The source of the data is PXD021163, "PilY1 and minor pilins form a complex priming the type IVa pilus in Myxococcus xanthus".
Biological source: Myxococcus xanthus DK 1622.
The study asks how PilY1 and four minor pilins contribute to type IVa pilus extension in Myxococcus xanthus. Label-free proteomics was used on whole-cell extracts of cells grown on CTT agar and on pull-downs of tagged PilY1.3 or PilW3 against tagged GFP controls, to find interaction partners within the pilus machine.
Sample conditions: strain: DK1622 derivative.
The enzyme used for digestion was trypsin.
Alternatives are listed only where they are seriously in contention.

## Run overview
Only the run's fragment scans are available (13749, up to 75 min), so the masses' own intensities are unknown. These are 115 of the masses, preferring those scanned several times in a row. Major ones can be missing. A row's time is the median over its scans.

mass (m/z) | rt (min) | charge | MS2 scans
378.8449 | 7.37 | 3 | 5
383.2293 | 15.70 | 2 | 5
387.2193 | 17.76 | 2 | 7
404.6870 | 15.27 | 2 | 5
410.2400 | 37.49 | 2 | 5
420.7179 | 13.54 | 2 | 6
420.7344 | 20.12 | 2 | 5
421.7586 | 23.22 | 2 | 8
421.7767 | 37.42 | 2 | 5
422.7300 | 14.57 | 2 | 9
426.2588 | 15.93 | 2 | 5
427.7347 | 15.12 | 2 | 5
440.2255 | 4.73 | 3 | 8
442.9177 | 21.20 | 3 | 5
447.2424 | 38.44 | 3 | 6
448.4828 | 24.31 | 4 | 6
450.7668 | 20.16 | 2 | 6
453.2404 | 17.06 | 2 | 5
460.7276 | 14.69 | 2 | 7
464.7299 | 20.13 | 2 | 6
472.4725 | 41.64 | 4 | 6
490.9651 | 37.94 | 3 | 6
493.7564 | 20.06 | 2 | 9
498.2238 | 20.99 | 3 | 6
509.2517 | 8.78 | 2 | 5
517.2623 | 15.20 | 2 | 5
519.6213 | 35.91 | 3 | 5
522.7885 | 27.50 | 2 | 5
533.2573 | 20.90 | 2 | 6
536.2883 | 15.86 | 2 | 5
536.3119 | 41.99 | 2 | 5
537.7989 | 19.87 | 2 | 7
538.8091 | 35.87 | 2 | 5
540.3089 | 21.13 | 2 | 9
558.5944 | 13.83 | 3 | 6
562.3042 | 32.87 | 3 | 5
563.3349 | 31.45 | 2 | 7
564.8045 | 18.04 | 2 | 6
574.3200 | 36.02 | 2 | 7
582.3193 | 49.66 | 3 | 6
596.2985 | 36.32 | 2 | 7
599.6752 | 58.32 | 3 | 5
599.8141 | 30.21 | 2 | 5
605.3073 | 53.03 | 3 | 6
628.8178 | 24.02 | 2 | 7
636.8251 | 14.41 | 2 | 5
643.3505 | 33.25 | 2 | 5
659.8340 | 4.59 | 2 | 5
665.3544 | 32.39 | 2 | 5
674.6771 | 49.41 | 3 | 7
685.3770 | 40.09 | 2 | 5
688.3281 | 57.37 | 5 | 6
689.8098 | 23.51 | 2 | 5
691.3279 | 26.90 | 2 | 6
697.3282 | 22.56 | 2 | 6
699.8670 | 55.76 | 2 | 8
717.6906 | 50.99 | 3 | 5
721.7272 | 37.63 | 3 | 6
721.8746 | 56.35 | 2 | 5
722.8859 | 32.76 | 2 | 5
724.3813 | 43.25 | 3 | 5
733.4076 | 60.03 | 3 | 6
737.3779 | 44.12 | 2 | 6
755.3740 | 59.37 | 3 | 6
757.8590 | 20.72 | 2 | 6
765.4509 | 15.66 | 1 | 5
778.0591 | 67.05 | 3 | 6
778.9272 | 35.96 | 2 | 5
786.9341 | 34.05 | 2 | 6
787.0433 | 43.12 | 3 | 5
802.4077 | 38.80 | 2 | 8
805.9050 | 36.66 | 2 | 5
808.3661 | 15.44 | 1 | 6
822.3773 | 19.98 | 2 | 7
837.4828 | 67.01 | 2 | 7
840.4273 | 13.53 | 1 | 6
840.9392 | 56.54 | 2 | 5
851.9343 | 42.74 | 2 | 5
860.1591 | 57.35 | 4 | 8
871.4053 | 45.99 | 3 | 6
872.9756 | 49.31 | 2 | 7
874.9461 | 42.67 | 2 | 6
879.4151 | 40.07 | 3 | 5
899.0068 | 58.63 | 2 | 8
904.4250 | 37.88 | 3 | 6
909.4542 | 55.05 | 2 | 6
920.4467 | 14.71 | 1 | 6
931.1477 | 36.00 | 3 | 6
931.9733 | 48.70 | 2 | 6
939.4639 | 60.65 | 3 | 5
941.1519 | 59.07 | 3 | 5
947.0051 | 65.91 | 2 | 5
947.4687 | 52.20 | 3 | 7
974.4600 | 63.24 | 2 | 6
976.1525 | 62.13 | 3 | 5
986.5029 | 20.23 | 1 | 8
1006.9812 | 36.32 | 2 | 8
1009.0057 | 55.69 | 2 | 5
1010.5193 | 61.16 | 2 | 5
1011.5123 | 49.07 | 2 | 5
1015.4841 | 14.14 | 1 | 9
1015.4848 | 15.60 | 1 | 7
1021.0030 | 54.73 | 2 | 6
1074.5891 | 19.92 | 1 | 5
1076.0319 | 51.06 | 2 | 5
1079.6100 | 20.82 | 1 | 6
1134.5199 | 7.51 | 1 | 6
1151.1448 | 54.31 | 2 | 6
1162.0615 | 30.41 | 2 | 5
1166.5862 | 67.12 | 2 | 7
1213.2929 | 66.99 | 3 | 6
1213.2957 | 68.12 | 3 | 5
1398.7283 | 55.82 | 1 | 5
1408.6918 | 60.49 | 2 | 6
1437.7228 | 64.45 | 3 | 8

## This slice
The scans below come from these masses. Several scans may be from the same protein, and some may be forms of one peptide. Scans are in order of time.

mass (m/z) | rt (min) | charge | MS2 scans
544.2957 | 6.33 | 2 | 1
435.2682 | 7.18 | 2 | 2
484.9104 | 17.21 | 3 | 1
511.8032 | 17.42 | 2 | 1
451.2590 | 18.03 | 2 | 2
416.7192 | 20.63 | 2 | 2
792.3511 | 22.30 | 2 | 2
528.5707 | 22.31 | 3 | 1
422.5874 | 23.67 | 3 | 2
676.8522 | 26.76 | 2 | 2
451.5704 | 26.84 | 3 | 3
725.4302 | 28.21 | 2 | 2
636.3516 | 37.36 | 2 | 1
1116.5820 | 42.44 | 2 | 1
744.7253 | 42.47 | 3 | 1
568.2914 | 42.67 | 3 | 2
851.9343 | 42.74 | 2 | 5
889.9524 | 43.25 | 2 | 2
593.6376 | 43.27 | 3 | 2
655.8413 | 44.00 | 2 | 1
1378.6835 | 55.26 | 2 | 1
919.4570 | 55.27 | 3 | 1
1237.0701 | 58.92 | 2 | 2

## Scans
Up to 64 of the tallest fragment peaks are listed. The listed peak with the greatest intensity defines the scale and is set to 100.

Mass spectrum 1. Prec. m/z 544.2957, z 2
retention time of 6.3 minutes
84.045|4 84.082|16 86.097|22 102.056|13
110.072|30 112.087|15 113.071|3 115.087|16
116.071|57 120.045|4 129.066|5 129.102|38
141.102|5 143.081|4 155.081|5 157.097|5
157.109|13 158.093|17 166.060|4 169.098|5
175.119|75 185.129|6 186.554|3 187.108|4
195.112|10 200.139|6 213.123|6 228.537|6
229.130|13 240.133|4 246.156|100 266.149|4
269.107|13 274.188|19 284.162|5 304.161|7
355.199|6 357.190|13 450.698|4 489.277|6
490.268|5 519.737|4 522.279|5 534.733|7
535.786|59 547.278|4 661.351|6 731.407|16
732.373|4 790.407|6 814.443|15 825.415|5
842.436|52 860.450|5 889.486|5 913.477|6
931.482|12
What it could be:
- RAEAIATEAR 0.99
Explained peaks:
* 246.156 = y2
* 175.119 = y1
* 535.786 = precursor-17^2
* 842.436 = b8
* 86.097 = immonium L/I
* 158.093 = y1-17
* 731.407 = y7
* 112.087 = immonium R-17
* 814.443 = a8
* 229.130 = y2-17
* 157.109 = y1-18
* 102.056 = immonium E
* 357.190 = b3
* 931.482 = y9
* 185.129 = int(AI)
* 913.477 = b9
* 825.415 = b8-17
* 860.450 = y8
* 84.045 = immonium E-18

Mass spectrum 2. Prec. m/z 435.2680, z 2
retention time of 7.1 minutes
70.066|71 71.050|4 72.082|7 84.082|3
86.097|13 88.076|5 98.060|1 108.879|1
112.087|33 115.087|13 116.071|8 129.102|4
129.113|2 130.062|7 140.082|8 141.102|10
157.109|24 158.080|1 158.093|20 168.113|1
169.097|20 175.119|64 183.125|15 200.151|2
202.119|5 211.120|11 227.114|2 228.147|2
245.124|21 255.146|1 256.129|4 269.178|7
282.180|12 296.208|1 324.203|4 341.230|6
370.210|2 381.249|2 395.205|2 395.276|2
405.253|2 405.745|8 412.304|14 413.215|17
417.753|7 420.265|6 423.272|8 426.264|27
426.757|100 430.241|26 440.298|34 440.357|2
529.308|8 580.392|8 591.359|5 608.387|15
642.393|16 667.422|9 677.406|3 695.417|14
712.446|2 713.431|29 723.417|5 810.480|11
What it could be:
- RALVPASR 0.99
Explained peaks:
* 426.757 = precursor-17^2
* 70.066 = immonium P
* 175.119 = y1
* 440.298 = b4
* 112.087 = immonium R-17
* 713.431 = y7
* 426.264 = precursor-18^2
* 430.241 = y4
* 157.109 = y1-18
* 245.124 = y2-17
* 169.097 = int(PA)
* 158.093 = y1-17
* 413.215 = y4-17
* 642.393 = y6
* 608.387 = b6
* 695.417 = b7
* 412.304 = a4
* 86.097 = immonium L/I
* 211.120 = b2-17
* 141.102 = int(PA-28)
* 667.422 = a7
* 423.272 = b4-17
* 580.392 = a6
* 529.308 = y5
* 72.082 = immonium V
* 269.178 = b5^2
* 341.230 = b3
* 591.359 = b6-17
* 324.203 = b3-17
* 256.129 = int(PAS)
* 677.406 = b7-18
* 381.249 = int(ALVP)
* 129.113 = a1
* 200.151 = a2
* 228.147 = b2

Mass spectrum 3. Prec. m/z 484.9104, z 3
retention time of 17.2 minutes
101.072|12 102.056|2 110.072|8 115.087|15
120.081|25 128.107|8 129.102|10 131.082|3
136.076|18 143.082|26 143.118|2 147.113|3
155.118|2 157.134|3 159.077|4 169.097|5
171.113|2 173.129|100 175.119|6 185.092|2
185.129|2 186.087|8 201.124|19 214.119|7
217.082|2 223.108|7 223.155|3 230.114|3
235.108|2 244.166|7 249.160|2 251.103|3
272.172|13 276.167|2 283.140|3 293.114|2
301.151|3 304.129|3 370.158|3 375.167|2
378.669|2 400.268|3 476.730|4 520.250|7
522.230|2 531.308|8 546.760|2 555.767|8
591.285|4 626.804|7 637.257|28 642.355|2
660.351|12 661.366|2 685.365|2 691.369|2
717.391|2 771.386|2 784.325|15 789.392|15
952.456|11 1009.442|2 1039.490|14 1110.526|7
What it could be:
- TVAAASYEEMRPK 0.99
Explained peaks:
* 173.129 = a2
* 143.082 = int(AA)
* 201.124 = b2
* 136.076 = immonium Y
* 115.087 = int(AA-28)
* 789.392 = y6
* 1039.490 = y8
* 660.351 = y5
* 952.456 = y7
* 129.102 = y1-18
* 555.767 = y9^2
* 531.308 = y4
* 244.166 = y2
* 520.250 = y8^2
* 214.119 = int(AAA)
* 223.108 = int(SY-28)
* 1110.526 = y9
* 626.804 = y11^2
* 476.730 = y7^2
* 159.077 = int(AS)
* 591.285 = y10^2
* 400.268 = y3
* 301.151 = int(AAAS)
* 251.103 = int(SY)
* 147.113 = y1
* 131.082 = int(AS-28)
* 230.114 = int(AAS)
* 771.386 = y6-18
* 171.113 = int(VA)
* 102.056 = immonium E
* 143.118 = int(VA-28)
* 293.114 = int(YE)
* 546.760 = y9-18^2

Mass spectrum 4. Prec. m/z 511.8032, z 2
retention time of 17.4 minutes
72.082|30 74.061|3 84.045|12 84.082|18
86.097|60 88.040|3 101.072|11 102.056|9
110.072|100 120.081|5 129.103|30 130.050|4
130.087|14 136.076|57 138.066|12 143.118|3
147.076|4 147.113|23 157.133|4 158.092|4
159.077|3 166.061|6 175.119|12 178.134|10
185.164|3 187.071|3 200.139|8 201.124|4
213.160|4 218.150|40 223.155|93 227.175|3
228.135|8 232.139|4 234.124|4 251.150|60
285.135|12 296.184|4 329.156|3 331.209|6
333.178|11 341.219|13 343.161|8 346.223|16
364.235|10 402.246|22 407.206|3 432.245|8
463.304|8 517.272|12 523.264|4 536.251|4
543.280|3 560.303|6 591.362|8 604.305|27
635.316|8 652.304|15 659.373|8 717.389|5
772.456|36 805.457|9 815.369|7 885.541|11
What it could be:
- HILVQVDAK 0.99
Explained peaks:
* 110.072 = immonium H
* 223.155 = a2
* 86.097 = immonium L/I
* 251.150 = b2
* 218.150 = y2
* 772.456 = y7
* 129.103 = y1-18
* 72.082 = immonium V
* 147.113 = y1
* 84.082 = immonium K-17
* 346.223 = b3-18
* 130.087 = y1-17
* 341.219 = int(LVQ)
* 84.045 = immonium Q-17
* 333.178 = y3
* 101.072 = immonium Q
* 885.541 = y8
* 364.235 = b3
* 805.457 = b7
* 228.135 = int(VQ)
* 463.304 = b4
* 432.245 = y4
* 200.139 = y2-18
* 659.373 = y6
* 591.362 = b5
* 343.161 = int(QVD)
* 560.303 = y5
* 201.124 = y2-17
* 213.160 = int(LV)
* 296.184 = b5^2
* 159.077 = int(DA-28)
* 88.040 = immonium D
* 227.175 = int(IL)
* 543.280 = y5-17
* 187.071 = int(DA)
* 185.164 = int(LV-28)

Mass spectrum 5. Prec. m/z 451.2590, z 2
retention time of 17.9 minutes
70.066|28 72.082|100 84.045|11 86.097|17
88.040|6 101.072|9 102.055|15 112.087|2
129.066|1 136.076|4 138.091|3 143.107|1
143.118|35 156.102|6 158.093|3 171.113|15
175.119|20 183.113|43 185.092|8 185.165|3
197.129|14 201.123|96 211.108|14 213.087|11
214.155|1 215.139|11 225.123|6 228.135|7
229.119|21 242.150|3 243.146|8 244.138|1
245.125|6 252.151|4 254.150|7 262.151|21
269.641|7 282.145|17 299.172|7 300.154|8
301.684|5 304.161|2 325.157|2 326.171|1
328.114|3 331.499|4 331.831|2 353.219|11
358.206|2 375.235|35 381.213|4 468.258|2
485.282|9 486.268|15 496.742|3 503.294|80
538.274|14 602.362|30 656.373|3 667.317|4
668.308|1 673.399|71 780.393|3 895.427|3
What it could be:
- EVAVQLSR 0.99
Explained peaks:
* 72.082 = immonium V
* 201.123 = a2
* 503.294 = y4
* 673.399 = y6
* 143.118 = int(VA-28)
* 375.235 = y3
* 602.362 = y5
* 229.119 = b2
* 262.151 = y2
* 175.119 = y1
* 86.097 = immonium L/I
* 282.145 = b3-18
* 486.268 = y4-17
* 102.055 = a1
* 171.113 = int(VA)
* 211.108 = b2-18
* 84.045 = immonium E-18
* 485.282 = y4-18
* 101.072 = immonium Q
* 243.146 = y4-18^2
* 300.154 = b3
* 299.172 = int(AVQ)
* 228.135 = int(VQ)
* 245.125 = y2-17
* 301.684 = y5^2
* 381.213 = b4-18
* 252.151 = y4^2
* 242.150 = int(QL)
* 158.093 = y1-17
* 656.373 = y6-17
* 112.087 = immonium R-17
* 358.206 = y3-17
* 244.138 = y2-18
* 214.155 = int(QL-28)

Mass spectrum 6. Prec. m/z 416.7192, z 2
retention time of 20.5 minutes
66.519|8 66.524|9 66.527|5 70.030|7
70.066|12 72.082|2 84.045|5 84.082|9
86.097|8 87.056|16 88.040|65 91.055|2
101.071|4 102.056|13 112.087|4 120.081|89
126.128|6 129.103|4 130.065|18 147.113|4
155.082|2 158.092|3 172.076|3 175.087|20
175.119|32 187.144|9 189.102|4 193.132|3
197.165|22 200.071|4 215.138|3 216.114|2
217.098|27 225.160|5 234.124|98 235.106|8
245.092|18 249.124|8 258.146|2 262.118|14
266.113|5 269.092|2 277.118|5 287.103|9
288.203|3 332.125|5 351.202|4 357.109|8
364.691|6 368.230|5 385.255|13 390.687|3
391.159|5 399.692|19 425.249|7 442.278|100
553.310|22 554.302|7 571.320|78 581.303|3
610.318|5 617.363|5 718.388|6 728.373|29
What it could be:
- NFEGPLR 0.99
Explained peaks:
* 442.278 = y4
* 234.124 = a2
* 120.081 = immonium F
* 571.320 = y5
* 175.119 = y1
* 553.310 = y5-18
* 245.092 = b2-17
* 87.056 = a1
* 262.118 = b2
* 385.255 = y3
* 102.056 = immonium E
* 70.066 = immonium P
* 249.124 = int(FE-28)
* 86.097 = immonium L/I
* 425.249 = y4-17
* 718.388 = y6
* 391.159 = b3
* 84.045 = immonium E-18
* 277.118 = int(FE)
* 368.230 = y3-17
* 112.087 = immonium R-17
* 288.203 = y2
* 158.092 = y1-17
* 155.082 = int(GP)

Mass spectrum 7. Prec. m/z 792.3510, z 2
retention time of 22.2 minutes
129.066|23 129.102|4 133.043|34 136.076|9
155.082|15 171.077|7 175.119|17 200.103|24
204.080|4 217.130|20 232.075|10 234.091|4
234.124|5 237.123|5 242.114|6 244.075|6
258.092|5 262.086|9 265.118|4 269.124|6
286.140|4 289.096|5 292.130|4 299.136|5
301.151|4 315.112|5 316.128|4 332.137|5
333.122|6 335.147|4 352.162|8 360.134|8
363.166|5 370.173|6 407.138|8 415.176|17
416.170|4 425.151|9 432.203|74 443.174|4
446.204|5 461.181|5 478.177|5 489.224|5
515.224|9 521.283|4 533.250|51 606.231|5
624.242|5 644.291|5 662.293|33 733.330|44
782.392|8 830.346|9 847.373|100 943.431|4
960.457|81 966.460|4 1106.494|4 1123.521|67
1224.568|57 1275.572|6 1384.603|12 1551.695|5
What it could be:
- GAAC[Carbamidomethyl]TYLNAETPC[Carbamidomethyl]R 0.99
Explained peaks:
* 847.373 = y7
* 960.457 = y8
* 432.203 = y3
* 1123.521 = y9
* 1224.568 = y10
* 533.250 = y4
* 733.330 = y6
* 133.043 = immonium C(cam)
* 662.293 = y5
* 200.103 = b3
* 129.066 = b2
* 415.176 = y3-17
* 175.119 = y1
* 1384.603 = y11
* 232.075 = int(AC[Carbamidomethyl])
* 830.346 = y7-17
* 262.086 = int(C[Carbamidomethyl]T)
* 425.151 = int(C[Carbamidomethyl]TY)
* 136.076 = immonium Y
* 407.138 = int(C[Carbamidomethyl]TY-18)
* 360.134 = b4
* 244.075 = int(C[Carbamidomethyl]T-18)
* 333.122 = int(AC[Carbamidomethyl]T)
* 315.112 = int(AC[Carbamidomethyl]T-18)
* 332.137 = a4
* 606.231 = b6-18
* 624.242 = b6
* 258.092 = int(PC[Carbamidomethyl])
* 461.181 = b5
* 237.123 = int(TY-28)
* 943.431 = y8-17
* 1106.494 = y9-17
* 234.091 = int(C[Carbamidomethyl]T-28)
* 204.080 = int(AC[Carbamidomethyl]-28)
* 265.118 = int(TY)
* 443.174 = b5-18
* 335.147 = y2

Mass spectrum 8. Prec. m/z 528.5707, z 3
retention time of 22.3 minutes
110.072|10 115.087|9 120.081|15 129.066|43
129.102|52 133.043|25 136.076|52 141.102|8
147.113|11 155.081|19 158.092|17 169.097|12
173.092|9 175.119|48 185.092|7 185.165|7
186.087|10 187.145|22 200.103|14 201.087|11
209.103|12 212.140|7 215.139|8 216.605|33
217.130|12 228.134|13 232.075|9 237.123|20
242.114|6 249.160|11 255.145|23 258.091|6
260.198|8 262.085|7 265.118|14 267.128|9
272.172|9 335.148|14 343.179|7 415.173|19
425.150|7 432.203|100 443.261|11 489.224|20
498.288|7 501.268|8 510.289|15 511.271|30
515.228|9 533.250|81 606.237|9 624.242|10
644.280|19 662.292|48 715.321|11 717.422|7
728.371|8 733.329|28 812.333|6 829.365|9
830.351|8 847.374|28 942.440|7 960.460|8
Same neutral mass as scan 7, in a different charge state and at about the same time. The peaks in common include that scan's y1, y2, y3, y4, y5, y6, y7 and y8.
What it could be:
- GAAC[Carbamidomethyl]TYLNAETPC[Carbamidomethyl]R 0.99
Explained peaks:
* 432.203 = y3
* 533.250 = y4
* 136.076 = immonium Y
* 175.119 = y1
* 662.292 = y5
* 129.066 = b2
* 216.605 = y3^2
* 733.329 = y6
* 847.374 = y7
* 133.043 = immonium C(cam)
* 237.123 = int(TY-28)
* 415.173 = y3-17
* 644.280 = y5-18
* 158.092 = y1-17
* 200.103 = b3
* 335.148 = y2
* 265.118 = int(TY)
* 228.134 = int(LN)
* 715.321 = y6-18
* 201.087 = int(AE)
* 624.242 = b6
* 186.087 = int(NA)
* 606.237 = b6-18
* 173.092 = int(AE-28)
* 232.075 = int(AC[Carbamidomethyl])
* 267.128 = y4^2
* 829.365 = y7-18
* 830.351 = y7-17
* 960.460 = y8
* 425.150 = int(C[Carbamidomethyl]TY)
* 262.085 = int(C[Carbamidomethyl]T)
* 942.440 = y8-18
* 258.091 = int(PC[Carbamidomethyl])

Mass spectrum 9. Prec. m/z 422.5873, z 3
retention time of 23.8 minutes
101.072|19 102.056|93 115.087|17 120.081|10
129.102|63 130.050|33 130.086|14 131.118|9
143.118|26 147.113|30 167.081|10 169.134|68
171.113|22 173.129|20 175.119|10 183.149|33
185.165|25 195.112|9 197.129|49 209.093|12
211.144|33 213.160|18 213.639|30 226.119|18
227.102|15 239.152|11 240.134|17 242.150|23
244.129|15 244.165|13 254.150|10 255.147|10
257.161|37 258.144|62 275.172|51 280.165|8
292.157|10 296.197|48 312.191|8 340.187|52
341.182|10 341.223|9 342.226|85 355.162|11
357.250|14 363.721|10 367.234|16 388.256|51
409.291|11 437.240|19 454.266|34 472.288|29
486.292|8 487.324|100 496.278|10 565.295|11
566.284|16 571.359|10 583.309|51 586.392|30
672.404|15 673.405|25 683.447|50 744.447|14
What it could be:
- DKPLEPVVIQK 0.99
Explained peaks:
* 487.324 = y4
* 102.056 = immonium E
* 342.226 = y6^2
* 169.134 = int(PV-28)
* 129.102 = y1-18
* 258.144 = y2-17
* 340.187 = int(PLE)
* 275.172 = y2
* 388.256 = y3
* 583.309 = b5
* 683.447 = y6
* 197.129 = int(PV)
* 296.197 = int(PVV)
* 257.161 = y2-18
* 454.266 = b4
* 211.144 = int(PL)
* 183.149 = int(PL-28)
* 147.113 = y1
* 586.392 = y5
* 185.165 = int(VI-28)
* 242.150 = int(IQ)
* 101.072 = immonium Q
* 437.240 = b4-17
* 213.160 = int(VI)
* 226.119 = b2-18
* 566.284 = b5-17
* 244.129 = b2
* 227.102 = b2-17
* 130.086 = y1-17
* 244.165 = y4^2
* 565.295 = b5-18
* 292.157 = b5^2
* 341.182 = b3

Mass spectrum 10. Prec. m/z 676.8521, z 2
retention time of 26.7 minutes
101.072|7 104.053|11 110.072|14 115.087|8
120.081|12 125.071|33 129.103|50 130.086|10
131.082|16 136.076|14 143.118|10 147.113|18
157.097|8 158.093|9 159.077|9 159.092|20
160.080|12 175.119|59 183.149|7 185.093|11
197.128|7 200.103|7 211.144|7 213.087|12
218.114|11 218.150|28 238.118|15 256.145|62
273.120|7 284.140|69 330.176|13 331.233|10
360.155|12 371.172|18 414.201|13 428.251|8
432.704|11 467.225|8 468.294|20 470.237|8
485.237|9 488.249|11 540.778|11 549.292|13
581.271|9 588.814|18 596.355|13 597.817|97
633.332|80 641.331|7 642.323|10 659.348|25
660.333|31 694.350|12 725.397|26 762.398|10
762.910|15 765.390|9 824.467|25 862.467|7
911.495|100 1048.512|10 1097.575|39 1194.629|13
What it could be:
- ASPWSVEQHLAK 0.99
Explained peaks:
* 911.495 = y8
* 597.817 = y10^2
* 284.140 = int(PW)
* 256.145 = int(PW-28)
* 129.103 = y1-18
* 1097.575 = y9
* 218.150 = y2
* 725.397 = y6
* 824.467 = y7
* 468.294 = y4
* 159.092 = immonium W
* 371.172 = int(SPW)
* 588.814 = y10-18^2
* 147.113 = y1
* 131.082 = a2
* 238.118 = b3-18
* 110.072 = immonium H
* 596.355 = y5
* 549.292 = y9^2
* 1194.629 = y10
* 185.093 = int(SP)
* 540.778 = y9-17^2
* 331.233 = y3
* 130.086 = y1-17
* 159.077 = b2
* 157.097 = int(SP-28)
* 470.237 = int(PWSV)
* 101.072 = immonium Q
* 641.331 = y11^2

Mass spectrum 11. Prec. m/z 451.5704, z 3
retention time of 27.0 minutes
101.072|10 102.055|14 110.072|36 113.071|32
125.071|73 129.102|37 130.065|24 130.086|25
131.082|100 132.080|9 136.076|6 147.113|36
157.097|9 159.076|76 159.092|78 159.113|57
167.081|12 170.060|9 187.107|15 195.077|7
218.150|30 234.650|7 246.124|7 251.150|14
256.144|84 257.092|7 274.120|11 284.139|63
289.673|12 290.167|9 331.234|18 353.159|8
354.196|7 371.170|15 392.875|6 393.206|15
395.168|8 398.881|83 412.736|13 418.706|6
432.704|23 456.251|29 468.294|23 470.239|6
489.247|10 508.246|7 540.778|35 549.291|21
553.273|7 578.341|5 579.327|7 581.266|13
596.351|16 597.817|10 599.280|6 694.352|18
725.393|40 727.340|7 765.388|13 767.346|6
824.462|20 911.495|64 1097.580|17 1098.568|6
The same neutral mass as scan 10, in a different charge state and at about the same time. The peaks in common include that scan's y4, y5, y6, y7, y8, y9, y9^2 and y10^2.
What it could be:
- ASPWSVEQHLAK 0.99
Explained peaks:
* 131.082 = a2
* 256.144 = int(PW-28)
* 398.881 = y10^3
* 159.092 = immonium W
* 159.076 = b2
* 911.495 = y8
* 284.139 = int(PW)
* 159.113 = int(SV-28)
* 725.393 = y6
* 129.102 = y1-18
* 147.113 = y1
* 110.072 = immonium H
* 540.778 = y9-17^2
* 218.150 = y2
* 456.251 = y8^2
* 130.086 = y1-17
* 468.294 = y4
* 549.291 = y9^2
* 824.462 = y7
* 331.234 = y3
* 1097.580 = y9
* 596.351 = y5
* 187.107 = int(SV)
* 371.170 = int(SPW)
* 251.150 = int(HL)
* 102.055 = immonium E
* 412.736 = y7^2
* 274.120 = int(WS)
* 597.817 = y10^2
* 101.072 = immonium Q
* 290.167 = y5-17^2
* 395.168 = int(EQH)
* 353.159 = int(SPW-18)
* 234.650 = y4^2
* 354.196 = y6-18^2
* 579.327 = y5-17
* 246.124 = int(WS-28)
* 727.340 = int(PWSVEQ)
* 599.280 = int(PWSVE)
* 470.239 = int(PWSV)

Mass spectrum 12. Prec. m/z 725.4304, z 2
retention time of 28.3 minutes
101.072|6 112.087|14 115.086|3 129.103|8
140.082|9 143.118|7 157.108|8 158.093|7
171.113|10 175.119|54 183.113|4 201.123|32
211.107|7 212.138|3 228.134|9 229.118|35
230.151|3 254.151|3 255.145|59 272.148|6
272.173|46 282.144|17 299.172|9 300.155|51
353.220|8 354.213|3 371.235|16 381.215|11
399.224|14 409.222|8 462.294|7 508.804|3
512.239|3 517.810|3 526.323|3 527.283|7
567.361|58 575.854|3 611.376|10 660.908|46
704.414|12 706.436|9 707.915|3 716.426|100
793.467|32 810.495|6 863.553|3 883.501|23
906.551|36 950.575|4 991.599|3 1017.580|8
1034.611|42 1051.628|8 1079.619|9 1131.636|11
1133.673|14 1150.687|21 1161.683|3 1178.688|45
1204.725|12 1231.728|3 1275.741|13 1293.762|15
Relative to scan 5, the neutral mass is about 548.34 Da heavier. The peaks in common include that scan's b2, b3 and y1. Shifted by that mass, divided by the ion's charge: that scan's y2 to 810.495 (y7 here), y4 to 1051.628 (y9 here), y4^2 to 526.323 (y9^2 here), y5^2 to 575.854 (y10^2 here).
What it could be:
- EVAVQLSRPVVPR 0.99
Explained peaks:
* 716.426 = precursor-18^2
* 255.145 = y2-17
* 567.361 = y5
* 175.119 = y1
* 300.155 = b3
* 660.908 = y12^2
* 272.173 = y2
* 1178.688 = b11
* 1034.611 = y9-17
* 906.551 = y8-17
* 229.118 = b2
* 201.123 = a2
* 793.467 = y7-17
* 883.501 = b8
* 1150.687 = a11
* 282.144 = b3-18
* 1133.673 = y10-17
* 399.224 = b4
* 112.087 = immonium R-17
* 1275.741 = b12
* 1204.725 = y11-17
* 381.215 = b4-18
* 611.376 = y11^2
* 171.113 = int(VA)
* 706.436 = y6-17
* 1079.619 = b10
* 299.172 = int(AVQ)
* 228.134 = int(VQ)
* 1051.628 = y9
* 157.108 = y1-18
* 211.107 = b2-18
* 143.118 = int(VA-28)
* 462.294 = y8^2
* 527.283 = b5
* 158.093 = y1-17
* 101.072 = immonium Q
* 810.495 = y7
* 354.213 = y3-17
* 517.810 = y9-17^2
* 526.323 = y9^2
* 575.854 = y10^2

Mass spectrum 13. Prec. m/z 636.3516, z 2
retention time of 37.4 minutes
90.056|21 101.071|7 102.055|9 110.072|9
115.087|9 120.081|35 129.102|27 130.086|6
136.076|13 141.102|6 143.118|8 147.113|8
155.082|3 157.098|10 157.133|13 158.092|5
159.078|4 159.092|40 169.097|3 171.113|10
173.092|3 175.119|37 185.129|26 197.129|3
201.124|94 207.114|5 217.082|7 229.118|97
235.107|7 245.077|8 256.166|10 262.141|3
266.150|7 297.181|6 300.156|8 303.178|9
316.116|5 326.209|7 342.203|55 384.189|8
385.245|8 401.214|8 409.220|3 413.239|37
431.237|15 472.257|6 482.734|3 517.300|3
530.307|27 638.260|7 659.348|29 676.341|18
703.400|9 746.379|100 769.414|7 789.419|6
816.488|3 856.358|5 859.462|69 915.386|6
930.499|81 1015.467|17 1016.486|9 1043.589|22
What it could be:
- DIIALSEVQQR 0.99
Explained peaks:
* 746.379 = y6
* 229.118 = b2
* 201.124 = a2
* 930.499 = y8
* 859.462 = y7
* 342.203 = b3
* 175.119 = y1
* 413.239 = b4
* 659.348 = y5
* 530.307 = y4
* 185.129 = int(IA)
* 1043.589 = y9
* 431.237 = y3
* 157.133 = int(IA-28)
* 102.055 = immonium E
* 303.178 = y2
* 385.245 = a4
* 217.082 = int(SE)
* 101.071 = immonium Q
* 158.092 = y1-17

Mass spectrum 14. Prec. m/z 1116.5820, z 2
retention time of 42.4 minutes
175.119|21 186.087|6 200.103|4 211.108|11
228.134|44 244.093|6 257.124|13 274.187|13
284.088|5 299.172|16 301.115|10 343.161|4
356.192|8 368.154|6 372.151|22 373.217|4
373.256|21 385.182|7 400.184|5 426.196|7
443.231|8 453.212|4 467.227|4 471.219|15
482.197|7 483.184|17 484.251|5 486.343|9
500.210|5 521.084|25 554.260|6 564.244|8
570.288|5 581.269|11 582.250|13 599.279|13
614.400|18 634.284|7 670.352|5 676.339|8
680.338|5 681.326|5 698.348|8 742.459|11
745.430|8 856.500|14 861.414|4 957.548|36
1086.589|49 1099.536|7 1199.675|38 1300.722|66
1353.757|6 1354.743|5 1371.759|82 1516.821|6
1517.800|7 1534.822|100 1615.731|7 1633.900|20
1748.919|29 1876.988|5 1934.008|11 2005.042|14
What it could be:
- VQAGQDVYATLETNQGAIVVR 0.99
Explained peaks:
* 1534.822 = y14
* 1371.759 = y13
* 1300.722 = y12
* 1086.589 = y10
* 228.134 = b2
* 1199.675 = y11
* 957.548 = y9
* 1748.919 = y16
* 372.151 = int(AGQD)
* 175.119 = y1
* 373.256 = y3
* 1633.900 = y15
* 614.400 = y6
* 299.172 = b3
* 856.500 = y8
* 2005.042 = y19
* 257.124 = int(QAG)
* 582.250 = b6-17
* 599.279 = b6
* 274.187 = y2
* 1934.008 = y18
* 742.459 = y7
* 581.269 = b6-18
* 211.108 = b2-17
* 301.115 = int(GQD)
* 486.343 = y4
* 698.348 = b7
* 356.192 = b4
* 385.182 = int(QAGQ)
* 1517.800 = y14-17
* 186.087 = int(GQ)
* 1353.757 = y13-18
* 244.093 = int(QD)
* 1516.821 = y14-18
* 484.251 = b5
* 1876.988 = y17
* 680.338 = b7-18
* 681.326 = b7-17
* 1354.743 = y13-17
* 670.352 = a7
* 400.184 = int(GQDV)
* 343.161 = int(QDV)
* 200.103 = int(QA)
* 861.414 = b8
* 467.227 = b5-17

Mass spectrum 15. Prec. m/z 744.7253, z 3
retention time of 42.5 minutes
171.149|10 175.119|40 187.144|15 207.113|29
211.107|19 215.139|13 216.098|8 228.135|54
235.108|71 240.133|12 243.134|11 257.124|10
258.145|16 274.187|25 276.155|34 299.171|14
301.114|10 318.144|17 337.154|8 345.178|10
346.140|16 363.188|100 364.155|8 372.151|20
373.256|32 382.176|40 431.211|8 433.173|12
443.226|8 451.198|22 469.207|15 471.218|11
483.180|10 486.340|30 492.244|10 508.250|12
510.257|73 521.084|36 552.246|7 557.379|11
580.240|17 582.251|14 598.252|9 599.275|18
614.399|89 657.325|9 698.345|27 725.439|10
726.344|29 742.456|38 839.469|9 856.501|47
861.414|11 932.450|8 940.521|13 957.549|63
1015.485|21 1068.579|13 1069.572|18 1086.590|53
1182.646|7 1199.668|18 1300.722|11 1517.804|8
Same neutral mass as scan 14, in a different charge state and at about the same time. Shared peaks include that scan's y4, y6, y7, y8, y9, y10, y11 and y12.
What it could be:
- VQAGQDVYATLETNQGAIVVR 0.99
Explained peaks:
* 614.399 = y6
* 235.108 = int(YA)
* 957.549 = y9
* 228.135 = b2
* 1086.590 = y10
* 856.501 = y8
* 175.119 = y1
* 742.456 = y7
* 373.256 = y3
* 486.340 = y4
* 207.113 = int(YA-28)
* 698.345 = b7
* 274.187 = y2
* 1015.485 = b10-18
* 372.151 = int(AGQD)
* 211.107 = b2-17
* 1069.572 = y10-17
* 599.275 = b6
* 1199.668 = y11
* 187.144 = int(TL-28)
* 582.251 = b6-17
* 299.171 = b3
* 940.521 = y9-17
* 215.139 = int(TL)
* 1068.579 = y10-18
* 861.414 = b8
* 557.379 = y5
* 1300.722 = y12
* 243.134 = int(LE)
* 301.114 = int(GQD)
* 257.124 = int(QAG)
* 839.469 = y8-17
* 1517.804 = y14-17
* 216.098 = int(TN)
* 932.450 = b9
* 1182.646 = y11-17

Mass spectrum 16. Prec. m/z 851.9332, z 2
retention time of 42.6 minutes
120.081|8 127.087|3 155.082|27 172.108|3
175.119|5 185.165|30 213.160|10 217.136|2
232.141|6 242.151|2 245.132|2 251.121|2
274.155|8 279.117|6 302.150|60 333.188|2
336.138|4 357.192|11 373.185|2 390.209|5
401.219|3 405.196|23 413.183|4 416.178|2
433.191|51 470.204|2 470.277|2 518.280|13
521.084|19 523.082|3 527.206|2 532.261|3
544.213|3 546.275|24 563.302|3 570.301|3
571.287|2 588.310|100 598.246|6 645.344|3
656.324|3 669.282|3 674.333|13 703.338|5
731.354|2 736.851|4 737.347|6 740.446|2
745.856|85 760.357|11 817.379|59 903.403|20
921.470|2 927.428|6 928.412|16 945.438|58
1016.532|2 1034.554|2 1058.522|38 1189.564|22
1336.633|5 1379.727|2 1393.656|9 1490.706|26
What it could be:
- VIPGFMIQGGDPTGTGR 0.99
Explained peaks:
* 588.310 = y6
* 745.856 = y15^2
* 302.150 = int(PGF)
* 817.379 = y9
* 945.438 = y10
* 433.191 = int(PGFM)
* 1058.522 = y11
* 185.165 = a2
* 155.082 = int(PG)
* 1490.706 = y15
* 546.275 = int(PGFMI)
* 1189.564 = y12
* 928.412 = y10-17
* 674.333 = int(PGFMIQ)
* 760.357 = y8
* 213.160 = b2
* 1393.656 = y14
* 120.081 = immonium F
* 927.428 = y10-18
* 737.347 = y15-17^2
* 232.141 = y2
* 279.117 = int(FM)
* 1336.633 = y13
* 390.209 = y4
* 175.119 = y1
* 703.338 = y7
* 336.138 = int(GFM)
* 736.851 = y15-18^2
* 645.344 = b6
* 127.087 = int(PG-28)
* 570.301 = y6-18
* 217.136 = int(MI-28)
* 571.287 = y6-17
* 242.151 = int(IQ)
* 373.185 = y4-17
* 333.188 = y3
* 245.132 = int(MI)
* 251.121 = int(FM-28)

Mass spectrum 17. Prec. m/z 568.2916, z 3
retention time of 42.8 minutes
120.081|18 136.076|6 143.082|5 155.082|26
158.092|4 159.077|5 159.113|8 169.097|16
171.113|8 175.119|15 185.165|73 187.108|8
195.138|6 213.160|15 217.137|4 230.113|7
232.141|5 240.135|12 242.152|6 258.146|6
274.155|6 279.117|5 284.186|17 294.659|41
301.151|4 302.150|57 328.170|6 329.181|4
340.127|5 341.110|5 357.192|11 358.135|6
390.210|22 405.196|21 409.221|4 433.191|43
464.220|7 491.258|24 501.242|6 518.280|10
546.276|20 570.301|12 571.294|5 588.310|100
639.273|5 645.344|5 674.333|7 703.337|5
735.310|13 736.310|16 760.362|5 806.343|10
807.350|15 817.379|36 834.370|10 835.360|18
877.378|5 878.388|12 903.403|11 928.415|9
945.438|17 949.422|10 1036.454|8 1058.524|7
The same neutral mass as scan 16, in a different charge state and at about the same time. The peaks in common include that scan's y2, y4, y6, y7, y8, y9, y10 and y11.
What it could be:
- VIPGFMIQGGDPTGTGR 0.99
Explained peaks:
* 588.310 = y6
* 185.165 = a2
* 302.150 = int(PGF)
* 433.191 = int(PGFM)
* 294.659 = y6^2
* 817.379 = y9
* 155.082 = int(PG)
* 491.258 = y5
* 390.210 = y4
* 546.276 = int(PGFMI)
* 120.081 = immonium F
* 945.438 = y10
* 213.160 = b2
* 175.119 = y1
* 570.301 = y6-18
* 928.415 = y10-17
* 674.333 = int(PGFMIQ)
* 1058.524 = y11
* 464.220 = y10-18^2
* 242.152 = int(IQ)
* 358.135 = int(QGGD)
* 159.077 = int(TG)
* 760.362 = y8
* 703.337 = y7
* 645.344 = b6
* 279.117 = int(FM)
* 232.141 = y2
* 158.092 = y1-17
Looks chimeric with: VSAAAGDC[Carbamidomethyl]EVR (2+, m/z 567.76): b2 187.108, b3 258.146, b4 329.181, y6 735.310, y7 806.343, y8 877.378

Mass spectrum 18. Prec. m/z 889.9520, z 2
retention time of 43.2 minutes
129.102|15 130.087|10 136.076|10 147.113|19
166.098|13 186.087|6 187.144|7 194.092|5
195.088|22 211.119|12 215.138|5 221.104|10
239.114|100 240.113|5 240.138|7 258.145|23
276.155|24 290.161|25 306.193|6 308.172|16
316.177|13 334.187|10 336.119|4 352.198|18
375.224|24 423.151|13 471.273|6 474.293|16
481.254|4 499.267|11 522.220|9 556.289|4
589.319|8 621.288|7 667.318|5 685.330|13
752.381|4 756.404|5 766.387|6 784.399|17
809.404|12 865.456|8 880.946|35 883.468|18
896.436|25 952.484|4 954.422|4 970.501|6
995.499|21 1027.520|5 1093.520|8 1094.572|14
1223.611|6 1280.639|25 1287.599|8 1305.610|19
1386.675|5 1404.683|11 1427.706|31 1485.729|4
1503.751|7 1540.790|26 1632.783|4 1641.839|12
What it could be:
- HTIFGEVVSGYDVVEK 0.99
Explained peaks:
* 239.114 = b2
* 880.946 = precursor-18^2
* 1427.706 = y13
* 1540.790 = y14
* 896.436 = y8
* 1280.639 = y12
* 375.224 = y3
* 276.155 = y2
* 258.145 = y2-18
* 995.499 = y9
* 1305.610 = b12
* 147.113 = y1
* 352.198 = b3
* 883.468 = b8
* 784.399 = b7
* 474.293 = y4
* 129.102 = y1-18
* 1094.572 = y10
* 685.330 = b6
* 423.151 = int(SGYD)
* 211.119 = a2
* 809.404 = y7
* 1641.839 = y15
* 1404.683 = b13
* 499.267 = b4
* 130.087 = y1-17
* 334.187 = b3-18
* 136.076 = immonium Y
* 221.104 = b2-18
* 589.319 = y5
* 865.456 = b8-18
* 1287.599 = b12-18
* 187.144 = int(TI-28)
* 1503.751 = b14
* 1223.611 = y11
* 766.387 = b7-18
* 970.501 = b9
* 471.273 = a4
* 1386.675 = b13-18
* 1027.520 = b10
* 756.404 = a7
* 667.318 = b6-18
* 215.138 = int(TI)
* 336.119 = int(GYD)
* 1485.729 = b14-18
* 952.484 = b9-18
* 1632.783 = b15
* 752.381 = y6
* 481.254 = b4-18
* 556.289 = b5

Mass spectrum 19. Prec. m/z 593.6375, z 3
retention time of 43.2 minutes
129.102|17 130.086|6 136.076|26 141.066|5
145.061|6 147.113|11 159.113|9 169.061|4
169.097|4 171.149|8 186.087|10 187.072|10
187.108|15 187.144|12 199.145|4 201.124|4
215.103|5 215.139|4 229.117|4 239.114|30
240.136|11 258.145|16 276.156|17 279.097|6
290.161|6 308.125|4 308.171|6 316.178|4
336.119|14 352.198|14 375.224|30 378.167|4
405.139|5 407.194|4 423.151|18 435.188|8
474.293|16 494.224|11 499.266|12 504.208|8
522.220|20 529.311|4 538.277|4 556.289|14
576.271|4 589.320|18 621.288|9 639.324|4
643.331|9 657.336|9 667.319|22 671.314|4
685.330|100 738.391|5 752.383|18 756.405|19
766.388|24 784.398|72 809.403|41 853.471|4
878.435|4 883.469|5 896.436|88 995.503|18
The same neutral mass as scan 18, in a different charge state and at about the same time. Recurring here: that scan's y2, y3, y4, y5, y6, y7, y8 and y9.
What it could be:
- HTIFGEVVSGYDVVEK 0.99
Explained peaks:
* 685.330 = b6
* 896.436 = y8
* 784.398 = b7
* 809.403 = y7
* 375.224 = y3
* 239.114 = b2
* 136.076 = immonium Y
* 766.388 = b7-18
* 667.319 = b6-18
* 756.405 = a7
* 995.503 = y9
* 423.151 = int(SGYD)
* 589.320 = y5
* 752.383 = y6
* 276.156 = y2
* 129.102 = y1-18
* 474.293 = y4
* 258.145 = y2-18
* 187.108 = int(VS)
* 352.198 = b3
* 556.289 = b5
* 336.119 = int(GYD)
* 499.266 = b4
* 187.144 = int(TI-28)
* 147.113 = y1
* 187.072 = int(GE)
* 657.336 = a6
* 159.113 = int(VS-28)
* 435.188 = int(GYDV)
* 171.149 = int(VV-28)
* 130.086 = y1-17
* 145.061 = int(SG)
* 279.097 = int(YD)
* 883.469 = b8
* 215.103 = int(DV)
* 378.167 = int(YDV)
* 407.194 = int(VSGY)
* 199.145 = int(VV)
* 169.097 = int(VS-18)
* 201.124 = int(EV-28)
* 308.125 = int(SGY)
* 215.139 = int(TI)
* 538.277 = b5-18
* 229.117 = int(EV)
* 169.061 = int(GE-18)

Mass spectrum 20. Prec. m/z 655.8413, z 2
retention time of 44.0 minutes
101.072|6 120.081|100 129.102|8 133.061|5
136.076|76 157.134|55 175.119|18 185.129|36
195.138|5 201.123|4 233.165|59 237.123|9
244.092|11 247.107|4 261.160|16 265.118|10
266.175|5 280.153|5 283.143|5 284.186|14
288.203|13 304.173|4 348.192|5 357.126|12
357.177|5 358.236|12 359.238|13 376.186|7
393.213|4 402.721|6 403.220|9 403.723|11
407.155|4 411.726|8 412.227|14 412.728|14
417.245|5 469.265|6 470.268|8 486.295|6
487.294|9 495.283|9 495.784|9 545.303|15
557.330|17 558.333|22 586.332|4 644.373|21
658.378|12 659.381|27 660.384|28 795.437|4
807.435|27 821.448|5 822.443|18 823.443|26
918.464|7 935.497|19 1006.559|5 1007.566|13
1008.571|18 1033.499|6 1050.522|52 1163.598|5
What it could be:
- FLDQYVQELR 0.99
Explained peaks:
* 120.081 = immonium F
* 136.076 = immonium Y
* 233.165 = a2
* 1050.522 = y8
* 807.435 = y6
* 644.373 = y5
* 935.497 = y7
* 175.119 = y1
* 261.160 = b2
* 545.303 = y4
* 288.203 = y2
* 244.092 = int(DQ)
* 376.186 = b3
* 918.464 = y7-17
* 1033.499 = y8-17
* 101.072 = immonium Q
* 417.245 = y3
* 348.192 = a3
* 357.177 = int(LDQ)
* 1163.598 = y9
* 407.155 = int(DQY)

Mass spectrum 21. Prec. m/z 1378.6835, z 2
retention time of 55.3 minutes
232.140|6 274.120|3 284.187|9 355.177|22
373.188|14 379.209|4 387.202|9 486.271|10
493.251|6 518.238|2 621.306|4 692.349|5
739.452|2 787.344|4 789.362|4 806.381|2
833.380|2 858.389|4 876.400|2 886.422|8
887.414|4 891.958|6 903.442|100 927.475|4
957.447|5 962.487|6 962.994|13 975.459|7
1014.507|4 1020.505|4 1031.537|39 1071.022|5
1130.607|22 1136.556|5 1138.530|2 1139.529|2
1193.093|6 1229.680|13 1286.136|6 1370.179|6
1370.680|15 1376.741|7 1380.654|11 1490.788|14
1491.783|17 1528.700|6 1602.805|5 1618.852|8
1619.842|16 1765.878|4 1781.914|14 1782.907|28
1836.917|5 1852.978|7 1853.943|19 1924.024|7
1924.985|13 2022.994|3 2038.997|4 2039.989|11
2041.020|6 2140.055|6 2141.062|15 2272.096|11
What it could be:
- VSWLMTDAAYQNFVVKPNAQNFGR 0.99
Explained peaks:
* 903.442 = y8
* 1031.537 = y9
* 1782.907 = y15 M+1
* 355.177 = b3-18
* 1130.607 = y10
* 1853.943 = b16
* 1491.783 = y13 M+1
* 1619.842 = y14 M+1
* 1370.680 = precursor-17^2 M+1
* 1781.914 = y15
* 373.188 = b3
* 1490.788 = y13
* 1229.680 = y11
* 962.994 = y17^2 M+1
* 486.271 = b4
* 387.202 = int(SWL)
* 886.422 = b8-18
* 1618.852 = y14
* 1376.741 = y12
* 1852.978 = y16
* 975.459 = b9
* 493.251 = y4
* 962.487 = y17^2
* 232.140 = y2
* 1370.179 = precursor-17^2
* 2140.055 = y19
* 957.447 = b9-18
* 692.349 = y6
* 1836.917 = b16-17
* 927.475 = b16^2
* 2038.997 = y18
* 621.306 = y5
* 1014.507 = y9-17
* 379.209 = y3
* 789.362 = y7-17
* 274.120 = int(SW)
* 1139.529 = b10 M+1
* 806.381 = y7
* 833.380 = b7
* 1138.530 = b10

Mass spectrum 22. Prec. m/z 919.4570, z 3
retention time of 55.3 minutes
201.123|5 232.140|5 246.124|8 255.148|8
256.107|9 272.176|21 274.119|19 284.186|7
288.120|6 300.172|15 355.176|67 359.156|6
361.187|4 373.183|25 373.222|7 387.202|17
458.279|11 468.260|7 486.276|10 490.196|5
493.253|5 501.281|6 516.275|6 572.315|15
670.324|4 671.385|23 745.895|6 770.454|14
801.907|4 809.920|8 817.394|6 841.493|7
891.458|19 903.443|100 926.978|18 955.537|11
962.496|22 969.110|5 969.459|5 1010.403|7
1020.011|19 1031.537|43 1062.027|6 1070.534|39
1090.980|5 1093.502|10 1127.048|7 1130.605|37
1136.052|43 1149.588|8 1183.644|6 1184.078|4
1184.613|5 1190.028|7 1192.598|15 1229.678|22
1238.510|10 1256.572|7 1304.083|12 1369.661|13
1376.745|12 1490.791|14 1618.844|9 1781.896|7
The same neutral mass as scan 21, in a different charge state and at about the same time. Recurring here: that scan's y9, y10, y11, y12, y13, y14, y15 and y17^2.
What it could be:
- VSWLMTDAAYQNFVVKPNAQNFGR 0.99
Explained peaks:
* 903.443 = y8
* 355.176 = b3-18
* 1136.052 = y20^2
* 1031.537 = y9
* 1070.534 = y19^2
* 1130.605 = y10
* 373.183 = b3
* 1229.678 = y11
* 962.496 = y17^2
* 272.176 = int(WL-28)
* 274.119 = int(SW)
* 1020.011 = y18^2
* 891.458 = y15^2
* 926.978 = y16^2
* 387.202 = int(SWL)
* 300.172 = int(WL)
* 1192.598 = y21^2
* 1490.791 = y13
* 1376.745 = y12
* 458.279 = a4
* 486.276 = b4
* 1618.844 = y14
* 256.107 = int(SW-18)
* 246.124 = int(SW-28)
* 809.920 = y14^2
* 1127.048 = y20-18^2
* 1781.896 = y15
* 468.260 = b4-18
* 359.156 = int(TDAA)
* 288.120 = int(TDA)
* 745.895 = y13^2
* 1062.027 = y19-17^2
* 516.275 = y9^2
* 493.253 = y4
* 232.140 = y2
* 361.187 = int(NFV)
* 1184.078 = y21-17^2

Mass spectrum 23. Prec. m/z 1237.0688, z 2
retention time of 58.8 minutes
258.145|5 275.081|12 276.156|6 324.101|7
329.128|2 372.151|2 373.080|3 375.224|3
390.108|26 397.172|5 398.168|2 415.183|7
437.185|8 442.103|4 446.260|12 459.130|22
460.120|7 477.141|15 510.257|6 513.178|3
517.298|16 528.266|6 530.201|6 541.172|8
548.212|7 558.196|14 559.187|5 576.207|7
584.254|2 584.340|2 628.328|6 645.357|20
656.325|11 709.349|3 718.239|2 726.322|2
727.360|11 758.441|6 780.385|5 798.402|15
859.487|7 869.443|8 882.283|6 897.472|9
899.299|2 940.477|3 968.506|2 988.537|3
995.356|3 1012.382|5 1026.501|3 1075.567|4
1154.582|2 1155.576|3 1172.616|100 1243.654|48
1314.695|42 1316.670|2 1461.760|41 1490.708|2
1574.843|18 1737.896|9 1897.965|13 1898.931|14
What it could be:
- C[Carbamidomethyl]NDSVC[Carbamidomethyl]YLFAAPSETIQAAVEK 0.99
Explained peaks:
* 1172.616 = y11
* 1243.654 = y12
* 1314.695 = y13
* 1461.760 = y14
* 390.108 = b3
* 459.130 = b4-18
* 645.357 = y6
* 1574.843 = y15
* 517.298 = y5
* 477.141 = b4
* 558.196 = b5-18
* 446.260 = y4
* 275.081 = b2
* 656.325 = int(PSETIQ)
* 1737.896 = y16
* 437.185 = int(C[Carbamidomethyl]YL)
* 548.212 = a5
* 324.101 = int(C[Carbamidomethyl]Y)
* 576.207 = b5
* 859.487 = y8
* 415.183 = int(PSET)
* 882.283 = b7-17
* 758.441 = y7
* 628.328 = y6-17
* 276.156 = y2
* 528.266 = int(PSETI)
* 258.145 = y2-18
* 559.187 = b5-17
* 1012.382 = b8
* 1075.567 = y10
* 373.080 = b3-17
* 375.224 = y3
* 995.356 = b8-17
* 988.537 = y9
* 940.477 = y17-18^2
* 899.299 = b7
* 584.254 = int(C[Carbamidomethyl]YLF)

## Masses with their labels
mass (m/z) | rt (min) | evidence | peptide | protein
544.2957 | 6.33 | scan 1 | RAEAIATEAR | Peptidylprolyl cis-trans isomerase (Q1DF35)
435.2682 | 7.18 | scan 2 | RALVPASR | Lipoprotein (Q1D1M5)
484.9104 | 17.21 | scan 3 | TVAAASYEEMRPK | Peptidylprolyl cis-trans isomerase (Q1DF35)
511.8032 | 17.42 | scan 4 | HILVQVDAK | Peptidylprolyl cis-trans isomerase (Q1DF35)
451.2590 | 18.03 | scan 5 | EVAVQLSR | Lipoprotein (Q1D1M5)
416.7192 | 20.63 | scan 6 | NFEGPLR | Lipoprotein (Q1CWM1)
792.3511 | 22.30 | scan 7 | GAAC[Carbamidomethyl]TYLNAETPC[Carbamidomethyl]R | Lipoprotein (Q1D1M5)
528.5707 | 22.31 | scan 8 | GAAC[Carbamidomethyl]TYLNAETPC[Carbamidomethyl]R | Lipoprotein (Q1D1M5)
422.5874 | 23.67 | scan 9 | DKPLEPVVIQK | Peptidyl-prolyl cis-trans isomerase (Q1DD37)
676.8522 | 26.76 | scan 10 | ASPWSVEQHLAK | Lipoprotein (Q1CWM1)
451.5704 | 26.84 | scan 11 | ASPWSVEQHLAK | Lipoprotein (Q1CWM1)
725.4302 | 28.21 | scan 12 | EVAVQLSRPVVPR | Lipoprotein (Q1D1M5)
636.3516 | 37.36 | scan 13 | DIIALSEVQQR | Peptidylprolyl cis-trans isomerase (Q1DF35)
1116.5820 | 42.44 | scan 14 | VQAGQDVYATLETNQGAIVVR | Peptidyl-prolyl cis-trans isomerase (Q1DD37)
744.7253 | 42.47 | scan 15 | VQAGQDVYATLETNQGAIVVR | Peptidyl-prolyl cis-trans isomerase (Q1DD37)
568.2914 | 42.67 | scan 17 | VIPGFMIQGGDPTGTGR | Peptidyl-prolyl cis-trans isomerase (Q1DD37)
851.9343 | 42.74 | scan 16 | VIPGFMIQGGDPTGTGR | Peptidyl-prolyl cis-trans isomerase (Q1DD37)
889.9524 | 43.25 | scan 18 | HTIFGEVVSGYDVVEK | Peptidyl-prolyl cis-trans isomerase (Q1DD37)
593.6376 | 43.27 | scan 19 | HTIFGEVVSGYDVVEK | Peptidyl-prolyl cis-trans isomerase (Q1DD37)
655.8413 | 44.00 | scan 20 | FLDQYVQELR | Peptidylprolyl cis-trans isomerase (Q1DF35)
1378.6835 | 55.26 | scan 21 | VSWLMTDAAYQNFVVKPNAQNFGR | Lipoprotein (Q1CWM1)
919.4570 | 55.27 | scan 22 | VSWLMTDAAYQNFVVKPNAQNFGR | Lipoprotein (Q1CWM1)
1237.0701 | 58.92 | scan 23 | C[Carbamidomethyl]NDSVC[Carbamidomethyl]YLFAAPSETIQAAVEK | Lipoprotein (Q1CWM1)

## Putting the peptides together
- Scans 1, 3, 4, 13 and 20: 5 peptides of Peptidylprolyl cis-trans isomerase (MXAN_0468, Q1DF35). These scans cover residues 38-48, 184-192, 204-213, 282-294 and 307-316 of its 325 residues.
- Scans 2, 5, 7, 8 and 12: 4 peptides of Lipoprotein (MXAN_5297, Q1D1M5). These scans cover residues 212-233 and 251-263 of its 343 residues.
- Scans 6, 10, 11, 21, 22 and 23: 4 peptides of Lipoprotein (MXAN_7089, Q1CWM1). These scans cover residues 51-62, 69-114 and 136-142 of its 206 residues.
- Scans 9, 14, 15, 16, 17, 18 and 19: 4 peptides of Peptidyl-prolyl cis-trans isomerase (MXAN_1176, Q1DD37). These scans cover residues 67-87, 133-149, 200-215 and 225-235 of its 248 residues.